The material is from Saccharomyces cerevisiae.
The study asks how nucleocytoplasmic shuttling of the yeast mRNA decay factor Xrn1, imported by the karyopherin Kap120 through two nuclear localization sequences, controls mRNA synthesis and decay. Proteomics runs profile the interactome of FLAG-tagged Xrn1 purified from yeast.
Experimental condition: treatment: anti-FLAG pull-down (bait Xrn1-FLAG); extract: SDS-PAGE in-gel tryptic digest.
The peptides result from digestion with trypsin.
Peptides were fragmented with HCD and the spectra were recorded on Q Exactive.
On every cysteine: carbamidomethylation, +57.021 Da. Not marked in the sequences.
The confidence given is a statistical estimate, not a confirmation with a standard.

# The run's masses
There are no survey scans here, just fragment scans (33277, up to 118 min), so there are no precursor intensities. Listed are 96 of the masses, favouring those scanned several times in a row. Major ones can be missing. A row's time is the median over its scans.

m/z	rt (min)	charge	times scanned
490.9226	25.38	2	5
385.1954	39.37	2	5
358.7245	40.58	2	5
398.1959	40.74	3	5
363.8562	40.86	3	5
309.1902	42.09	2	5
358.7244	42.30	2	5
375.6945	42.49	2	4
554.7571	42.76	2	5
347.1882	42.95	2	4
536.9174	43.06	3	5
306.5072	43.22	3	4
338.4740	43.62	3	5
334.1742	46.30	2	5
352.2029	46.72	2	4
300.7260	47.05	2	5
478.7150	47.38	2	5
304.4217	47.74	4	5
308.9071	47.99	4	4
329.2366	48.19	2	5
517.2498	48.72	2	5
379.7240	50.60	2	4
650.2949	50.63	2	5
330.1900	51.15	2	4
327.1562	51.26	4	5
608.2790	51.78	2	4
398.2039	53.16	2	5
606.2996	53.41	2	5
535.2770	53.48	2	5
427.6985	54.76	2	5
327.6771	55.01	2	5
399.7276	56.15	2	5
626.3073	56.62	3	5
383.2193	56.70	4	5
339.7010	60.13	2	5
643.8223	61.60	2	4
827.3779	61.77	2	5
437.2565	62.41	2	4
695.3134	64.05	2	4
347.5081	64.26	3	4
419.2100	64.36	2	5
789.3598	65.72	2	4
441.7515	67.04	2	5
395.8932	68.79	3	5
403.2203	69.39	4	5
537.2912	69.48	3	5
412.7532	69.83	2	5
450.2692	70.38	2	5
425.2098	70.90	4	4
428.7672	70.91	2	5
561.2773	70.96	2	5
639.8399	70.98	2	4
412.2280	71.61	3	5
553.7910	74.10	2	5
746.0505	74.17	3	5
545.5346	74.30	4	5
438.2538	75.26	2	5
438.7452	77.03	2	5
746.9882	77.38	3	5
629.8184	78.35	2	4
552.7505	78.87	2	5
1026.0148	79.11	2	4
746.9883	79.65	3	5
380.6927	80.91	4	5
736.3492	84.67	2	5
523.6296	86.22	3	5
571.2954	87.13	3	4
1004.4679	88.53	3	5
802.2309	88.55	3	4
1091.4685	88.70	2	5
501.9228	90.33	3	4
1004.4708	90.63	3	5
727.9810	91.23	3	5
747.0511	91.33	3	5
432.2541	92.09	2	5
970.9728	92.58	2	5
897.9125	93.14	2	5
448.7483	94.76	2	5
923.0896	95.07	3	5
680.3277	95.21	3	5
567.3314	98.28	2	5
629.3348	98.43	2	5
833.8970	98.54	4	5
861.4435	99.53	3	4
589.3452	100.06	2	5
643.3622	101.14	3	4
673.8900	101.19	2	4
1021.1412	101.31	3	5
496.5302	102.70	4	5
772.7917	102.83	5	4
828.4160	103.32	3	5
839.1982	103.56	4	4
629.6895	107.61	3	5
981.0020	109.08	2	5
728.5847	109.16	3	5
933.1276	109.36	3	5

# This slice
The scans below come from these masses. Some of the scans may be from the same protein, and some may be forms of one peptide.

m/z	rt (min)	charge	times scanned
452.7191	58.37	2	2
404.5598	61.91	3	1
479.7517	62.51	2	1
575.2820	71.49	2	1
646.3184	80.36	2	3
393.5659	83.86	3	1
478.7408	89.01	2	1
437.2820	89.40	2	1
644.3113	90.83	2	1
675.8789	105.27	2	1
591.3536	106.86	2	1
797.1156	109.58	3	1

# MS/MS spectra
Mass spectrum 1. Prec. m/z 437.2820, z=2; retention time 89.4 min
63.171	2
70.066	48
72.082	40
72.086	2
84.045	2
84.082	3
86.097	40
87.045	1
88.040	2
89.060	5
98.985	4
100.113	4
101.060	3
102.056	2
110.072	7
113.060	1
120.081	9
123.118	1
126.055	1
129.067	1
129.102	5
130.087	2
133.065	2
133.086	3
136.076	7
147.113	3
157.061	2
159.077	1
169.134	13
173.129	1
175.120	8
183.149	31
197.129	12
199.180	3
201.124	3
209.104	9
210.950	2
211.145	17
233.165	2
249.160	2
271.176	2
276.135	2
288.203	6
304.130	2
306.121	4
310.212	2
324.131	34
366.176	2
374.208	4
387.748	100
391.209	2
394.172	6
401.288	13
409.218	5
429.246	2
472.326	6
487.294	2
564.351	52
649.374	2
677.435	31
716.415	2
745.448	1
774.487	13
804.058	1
Annotation: y1 +R 175.12, y2 +I 288.20, y3 +L 401.29, y4 +Y 564.35, y5 +L 677.44, y6 +P 774.49, y6^2+ 387.75, b2 +VP 197.13, b3 +L 310.21, y2-NH3 271.18, a2 169.13, internal-PL-CO 183.15, internal-PL 211.15, internal-PLY 374.21, internal-PLYL 487.29, imm. P 70.07, imm. V 72.08, imm. L/I 86.10, imm. Y 136.08
Peptide: VPLYLIR
Confidence in the match: secure, 99%
From: Nucleolar pre-ribosomal-associated protein 2 (URB2, P47108)

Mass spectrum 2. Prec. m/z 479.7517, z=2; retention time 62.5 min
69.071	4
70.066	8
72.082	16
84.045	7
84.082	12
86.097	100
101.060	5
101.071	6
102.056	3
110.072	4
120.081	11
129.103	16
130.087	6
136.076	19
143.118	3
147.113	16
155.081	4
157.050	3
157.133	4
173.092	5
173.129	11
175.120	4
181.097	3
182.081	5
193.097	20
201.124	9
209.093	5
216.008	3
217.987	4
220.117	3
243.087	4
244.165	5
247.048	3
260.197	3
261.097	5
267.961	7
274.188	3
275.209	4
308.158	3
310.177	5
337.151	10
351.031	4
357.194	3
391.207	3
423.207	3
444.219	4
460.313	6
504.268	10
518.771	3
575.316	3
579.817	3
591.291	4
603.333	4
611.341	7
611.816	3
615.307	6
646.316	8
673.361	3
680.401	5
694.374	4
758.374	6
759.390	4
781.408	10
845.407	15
Annotation: y1 +K 147.11, y2 +Y 310.18, y5 +STL 611.34, y6 +M(+15.99) 758.37, y7 +S 845.41, y7^2+ 423.21, b2 +IS 201.12, y1-H2O 129.10, y1-NH3 130.09, y6-CH4SO 694.37, y7-CH4SO 781.41, y7-CH4SO^2+ 391.21, a2 173.13, imm. K-NH3 84.08, imm. L/I 86.10, imm. Y 136.08
Peptide: ISM(+15.99)STLYK
Confidence in the match: secure, 98%
From: Nucleolar pre-ribosomal-associated protein 2 (URB2, P47108)

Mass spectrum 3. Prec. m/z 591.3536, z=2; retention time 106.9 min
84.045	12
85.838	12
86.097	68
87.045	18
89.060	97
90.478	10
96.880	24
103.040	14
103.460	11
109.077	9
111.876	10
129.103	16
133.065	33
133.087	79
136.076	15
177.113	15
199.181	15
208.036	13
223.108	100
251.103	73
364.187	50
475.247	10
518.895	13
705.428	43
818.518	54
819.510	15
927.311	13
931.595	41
Annotation: y6 705.43, y7 +L 818.52, y8 +L 931.60, b2 +SY 251.10, b3 +L 364.19, y1-H2O 129.10, a2 223.11, imm. L/I 86.10, imm. Y 136.08
Peptide: SYLLLFNAIK
Confidence in the match: probable, 90%
From: Nucleolar pre-ribosomal-associated protein 2 (URB2, P47108)

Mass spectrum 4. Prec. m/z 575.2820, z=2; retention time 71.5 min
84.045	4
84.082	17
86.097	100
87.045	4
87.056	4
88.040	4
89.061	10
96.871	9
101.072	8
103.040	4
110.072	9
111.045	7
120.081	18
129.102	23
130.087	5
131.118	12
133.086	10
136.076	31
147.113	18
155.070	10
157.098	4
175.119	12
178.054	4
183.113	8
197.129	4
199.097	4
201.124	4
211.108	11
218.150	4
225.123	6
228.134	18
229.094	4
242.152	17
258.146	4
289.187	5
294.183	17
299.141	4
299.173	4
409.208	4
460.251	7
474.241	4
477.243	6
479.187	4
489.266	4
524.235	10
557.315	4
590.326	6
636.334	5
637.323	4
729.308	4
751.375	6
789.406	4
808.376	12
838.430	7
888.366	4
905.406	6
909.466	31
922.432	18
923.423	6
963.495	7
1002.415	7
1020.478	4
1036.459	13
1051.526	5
Annotation: y1 +K 147.11, y2 +F 294.18, y3 +D 409.21, y4 +D 524.24, y5 +L 637.32, y6 +N 751.38, y7 +G 808.38, y8 +N 922.43, y9 +N 1036.46, b2 +LN 228.13, y1-H2O 129.10, y1-NH3 130.09, y8-NH3 905.41, b2-NH3 211.11, internal-NN 229.09, imm. K-NH3 84.08, imm. L/I 86.10, imm. N 87.06, imm. D 88.04, imm. F 120.08
Peptide: LNNGNLDDFK
Confidence in the match: secure, 99%
From: Nucleolar pre-ribosomal-associated protein 2 (URB2, P47108)

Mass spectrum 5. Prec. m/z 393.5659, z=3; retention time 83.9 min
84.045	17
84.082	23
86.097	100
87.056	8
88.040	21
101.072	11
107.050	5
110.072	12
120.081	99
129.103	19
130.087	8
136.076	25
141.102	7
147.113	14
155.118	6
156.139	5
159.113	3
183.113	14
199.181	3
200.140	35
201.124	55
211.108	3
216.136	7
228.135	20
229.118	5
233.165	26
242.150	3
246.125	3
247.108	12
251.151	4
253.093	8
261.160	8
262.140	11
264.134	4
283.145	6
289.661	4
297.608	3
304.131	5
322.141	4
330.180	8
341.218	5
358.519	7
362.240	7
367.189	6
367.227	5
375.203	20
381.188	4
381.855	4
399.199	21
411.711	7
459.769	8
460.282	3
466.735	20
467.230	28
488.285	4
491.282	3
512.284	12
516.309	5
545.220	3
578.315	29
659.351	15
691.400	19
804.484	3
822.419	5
Annotation: y1 +K 147.11, y3 +SK 362.24, y4 +E 491.28, y5 +S 578.32, y5^2+ 289.66, y6 +L 691.40, y7 +L 804.48, y8^2+ +N 459.77, y9^2+ +L 516.31, b2 +FL 261.16, b3 +N 375.20, b4 +L 488.29, y1-H2O 129.10, y1-NH3 130.09, a2 233.17, internal-LS-H2O 183.11, internal-LN-CO 200.14, internal-LS 201.12, internal-SK 216.14, internal-LN 228.14, internal-LNL 341.22, imm. E-H2O 84.05, imm. K-NH3 84.08, imm. L/I 86.10, imm. N 87.06, imm. F 120.08
Peptide: FLNLLSESKK
Confidence in the match: secure, 99%
From: Nucleolar pre-ribosomal-associated protein 2 (URB2, P47108)

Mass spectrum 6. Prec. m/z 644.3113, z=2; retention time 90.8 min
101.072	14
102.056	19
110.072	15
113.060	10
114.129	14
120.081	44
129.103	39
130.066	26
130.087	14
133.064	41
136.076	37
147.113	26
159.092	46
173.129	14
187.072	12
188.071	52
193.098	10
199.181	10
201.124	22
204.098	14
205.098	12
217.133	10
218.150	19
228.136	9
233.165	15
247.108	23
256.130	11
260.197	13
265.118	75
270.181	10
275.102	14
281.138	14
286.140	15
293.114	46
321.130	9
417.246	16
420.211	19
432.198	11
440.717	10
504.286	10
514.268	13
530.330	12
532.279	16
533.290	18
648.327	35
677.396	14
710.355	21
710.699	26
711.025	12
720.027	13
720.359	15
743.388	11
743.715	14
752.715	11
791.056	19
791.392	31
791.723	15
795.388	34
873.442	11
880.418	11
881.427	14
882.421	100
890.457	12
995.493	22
Annotation: y1 +K 147.11, y2 +A 218.15, y4 +SD 420.21, y5 +L 533.29, y6 +D 648.33, y7 +F 795.39, y8 +S 882.42, y9 +I 995.49, b2 +EY 293.11, y1-H2O 129.10, y1-NH3 130.09, y2-NH3 201.12, b2-H2O 275.10, a1 102.06, a2 265.12, internal-DA 187.07, imm. F 120.08, imm. Y 136.08
Peptide: EYISFDLSDAK
Confidence in the match: secure, 99%
From: Nucleolar pre-ribosomal-associated protein 2 (URB2, P47108)

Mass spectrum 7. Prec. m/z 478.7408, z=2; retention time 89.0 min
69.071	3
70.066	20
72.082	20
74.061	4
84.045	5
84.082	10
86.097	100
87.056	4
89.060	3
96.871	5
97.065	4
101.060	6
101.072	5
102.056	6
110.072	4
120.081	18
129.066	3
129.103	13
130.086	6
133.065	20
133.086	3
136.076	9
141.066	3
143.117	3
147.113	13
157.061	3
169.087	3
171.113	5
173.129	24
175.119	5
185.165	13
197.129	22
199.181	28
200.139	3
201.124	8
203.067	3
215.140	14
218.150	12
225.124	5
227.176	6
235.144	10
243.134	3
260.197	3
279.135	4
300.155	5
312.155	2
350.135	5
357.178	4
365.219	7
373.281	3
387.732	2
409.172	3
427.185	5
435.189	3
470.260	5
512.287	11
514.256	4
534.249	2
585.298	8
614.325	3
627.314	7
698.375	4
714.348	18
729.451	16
Annotation: y1 +K 147.11, y2 +A 218.15, y3 +F 365.22, y4 +F 512.29, y5 +D 627.31, y6 +S 714.35, b2 +EL 243.13, y1-H2O 129.10, y1-NH3 130.09, y2-H2O 200.14, y2-NH3 201.12, b2-H2O 225.12, b3-H2O 312.16, b4-H2O 427.19, a1 102.06, a2 215.14, internal-SD 203.07, internal-SDF 350.14, imm. E-H2O 84.05, imm. K-NH3 84.08, imm. L/I 86.10, imm. F 120.08
Peptide: ELSDFFAK
Confidence in the match: secure, 99%
From: Nucleolar pre-ribosomal-associated protein 2 (URB2, P47108)

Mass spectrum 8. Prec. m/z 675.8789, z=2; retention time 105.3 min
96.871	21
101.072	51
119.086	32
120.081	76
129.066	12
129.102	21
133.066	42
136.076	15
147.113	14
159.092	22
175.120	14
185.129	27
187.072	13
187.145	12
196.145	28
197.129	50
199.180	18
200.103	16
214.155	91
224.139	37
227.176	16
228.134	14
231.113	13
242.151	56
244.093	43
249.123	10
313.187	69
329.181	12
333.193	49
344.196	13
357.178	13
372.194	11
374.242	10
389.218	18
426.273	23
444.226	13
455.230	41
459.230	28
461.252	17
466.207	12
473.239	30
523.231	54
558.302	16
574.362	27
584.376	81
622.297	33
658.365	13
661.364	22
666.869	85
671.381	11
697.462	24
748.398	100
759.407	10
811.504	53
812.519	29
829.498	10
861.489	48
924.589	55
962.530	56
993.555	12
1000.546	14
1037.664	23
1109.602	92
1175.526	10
Annotation: y1 +K 147.11, y2 +W 333.19, y3 +Q 461.25, y5 +SL 661.36, y6 +S 748.40, y7 +L 861.49, y8 +T 962.53, y9 +F 1109.60, b2 +QL 242.15, b3 +F 389.22, y1-H2O 129.10, y3-NH3 444.23, b2-H2O 224.14, b3-NH3 372.19, b4-NH3 473.24, b7-H2O 759.41, b9-H2O 1000.55, a1 101.07, a2 214.16, precursor-H2O^2+ 666.87, internal-FT-H2O 231.11, internal-FT 249.12, internal-SLQ 329.18, imm. F 120.08, imm. W 159.09
Peptide: QLFTLSSLQWK
Confidence in the match: secure, 99%
From: Nucleolar pre-ribosomal-associated protein 2 (URB2, P47108)

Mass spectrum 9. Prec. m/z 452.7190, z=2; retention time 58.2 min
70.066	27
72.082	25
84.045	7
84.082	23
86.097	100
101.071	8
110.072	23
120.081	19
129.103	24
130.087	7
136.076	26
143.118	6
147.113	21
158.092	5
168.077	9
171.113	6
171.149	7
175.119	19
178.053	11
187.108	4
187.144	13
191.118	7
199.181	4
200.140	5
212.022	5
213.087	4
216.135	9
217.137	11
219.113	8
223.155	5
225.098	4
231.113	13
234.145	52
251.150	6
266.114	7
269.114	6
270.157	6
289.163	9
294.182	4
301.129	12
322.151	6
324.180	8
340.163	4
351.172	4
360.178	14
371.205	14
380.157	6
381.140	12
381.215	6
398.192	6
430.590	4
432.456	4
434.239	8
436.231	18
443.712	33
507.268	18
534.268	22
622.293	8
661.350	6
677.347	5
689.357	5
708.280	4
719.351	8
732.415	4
Annotation: y1 +R 175.12, y2 +N 289.16, y3 +F 436.23, y4 +A 507.27, y5 +D 622.29, y6 +P 719.35, y6^2+ 360.18, y6-H2O^2+ 351.17, b2-H2O 168.08, b3-NH3 266.11, b4-H2O 380.16, b4-NH3 381.14, a1 101.07, a2 158.09, precursor-H2O^2+ 443.71, imm. P 70.07, imm. Q-NH3 84.05, imm. F 120.08
Peptide: QGPDAFNR
Confidence in the match: secure, 99%
From: Nucleolar pre-ribosomal-associated protein 2 (URB2, P47108)

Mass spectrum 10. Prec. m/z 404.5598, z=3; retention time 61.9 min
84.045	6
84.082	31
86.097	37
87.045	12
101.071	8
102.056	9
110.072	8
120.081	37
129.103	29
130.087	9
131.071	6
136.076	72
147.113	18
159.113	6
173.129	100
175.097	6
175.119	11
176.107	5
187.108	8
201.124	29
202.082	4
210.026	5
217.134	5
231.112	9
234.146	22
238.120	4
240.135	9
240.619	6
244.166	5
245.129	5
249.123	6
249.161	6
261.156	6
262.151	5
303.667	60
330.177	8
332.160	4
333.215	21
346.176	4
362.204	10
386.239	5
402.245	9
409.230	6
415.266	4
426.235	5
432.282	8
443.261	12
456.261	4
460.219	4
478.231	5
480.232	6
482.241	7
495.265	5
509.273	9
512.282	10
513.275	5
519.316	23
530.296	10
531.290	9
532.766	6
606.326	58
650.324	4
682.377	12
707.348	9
Annotation: y1 +K 147.11, y2 +S 234.15, y3 +V 333.22, y4 +V 432.28, y5 +S 519.32, y6 +Y 682.38, b3 +KSN 330.18, b4 +L 443.26, b5 +S 530.30, y1-H2O 129.10, y1-NH3 130.09, b4-NH3 426.24, b5-H2O 512.28, a4 415.27, internal-NLSY 478.23, imm. K-NH3 84.08, imm. L/I 86.10, imm. Y 136.08
Peptide: KSNLSYSVVSK
Confidence in the match: secure, 99%
From: Nucleolar pre-ribosomal-associated protein 2 (URB2, P47108)

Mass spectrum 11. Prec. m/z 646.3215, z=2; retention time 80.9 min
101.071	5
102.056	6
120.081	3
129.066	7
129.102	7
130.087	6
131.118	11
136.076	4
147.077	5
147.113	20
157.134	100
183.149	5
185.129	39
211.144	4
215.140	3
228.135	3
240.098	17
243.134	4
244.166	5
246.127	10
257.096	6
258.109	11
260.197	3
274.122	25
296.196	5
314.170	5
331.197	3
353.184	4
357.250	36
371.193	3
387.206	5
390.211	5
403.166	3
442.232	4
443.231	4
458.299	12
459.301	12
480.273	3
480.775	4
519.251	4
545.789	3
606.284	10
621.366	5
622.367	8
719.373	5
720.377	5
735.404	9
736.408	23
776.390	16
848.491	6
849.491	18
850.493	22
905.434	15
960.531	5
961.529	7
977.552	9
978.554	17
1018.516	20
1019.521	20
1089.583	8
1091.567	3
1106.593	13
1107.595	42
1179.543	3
Annotation: y4 390.21, y5 +E 519.25, y6 +S 606.28, y7 +L 719.37, y8 +G 776.39, y9 +E 905.43, y10 +L 1018.52, b2 +IC 274.12, b3 +L 387.21, a2 246.13, imm. E 102.06, y10 13C 1019.52
Peptide: ICLEGLSEGASR
Confidence in the match: secure, 99%
From: Nucleolar pre-ribosomal-associated protein 2 (URB2, P47108)

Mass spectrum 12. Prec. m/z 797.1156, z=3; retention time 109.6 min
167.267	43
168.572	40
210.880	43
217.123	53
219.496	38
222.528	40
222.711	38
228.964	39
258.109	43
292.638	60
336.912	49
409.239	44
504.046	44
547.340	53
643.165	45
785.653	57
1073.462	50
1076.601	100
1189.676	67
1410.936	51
Annotation: y5 547.34, y10 1076.60, y11 +L 1189.68, b2 +EQ 258.11
Peptide: EQISSLIDSLLLNSTNLSSLLK via the M+1 peak
Confidence in the match: uncertain, 60%
Other contenders: something else, uncertain, 40%
From: Nucleolar pre-ribosomal-associated protein 2 (URB2, P47108), if the peptide is right

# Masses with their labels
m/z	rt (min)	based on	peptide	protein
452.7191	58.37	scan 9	QGPDAFNR	URB2
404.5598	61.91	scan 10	KSNLSYSVVSK	URB2
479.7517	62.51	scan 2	ISM(+15.99)STLYK	URB2
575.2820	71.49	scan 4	LNNGNLDDFK	URB2
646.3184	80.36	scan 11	ICLEGLSEGASR	URB2
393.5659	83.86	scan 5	FLNLLSESKK	URB2
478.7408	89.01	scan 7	ELSDFFAK	URB2
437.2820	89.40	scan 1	VPLYLIR	URB2
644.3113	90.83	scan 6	EYISFDLSDAK	URB2
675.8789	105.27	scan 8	QLFTLSSLQWK	URB2
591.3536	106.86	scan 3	SYLLLFNAIK	URB2
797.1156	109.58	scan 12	EQISSLIDSLLLNSTNLSSLLK via the M+1 peak (uncertain)	URB2, if the peptide is right

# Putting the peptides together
- Scans 1, 2, 3, 4, 5, 6, 7, 8, 9, 10 and 11: 11 peptides of Nucleolar pre-ribosomal-associated protein 2 (URB2, P47108). These scans cover residues 60-69, 290-299, 375-382, 410-420, 438-456, 531-541, 556-566, 803-810, 893-900 and 962-971 of its 1174 residues. Scan 12 may belong here too.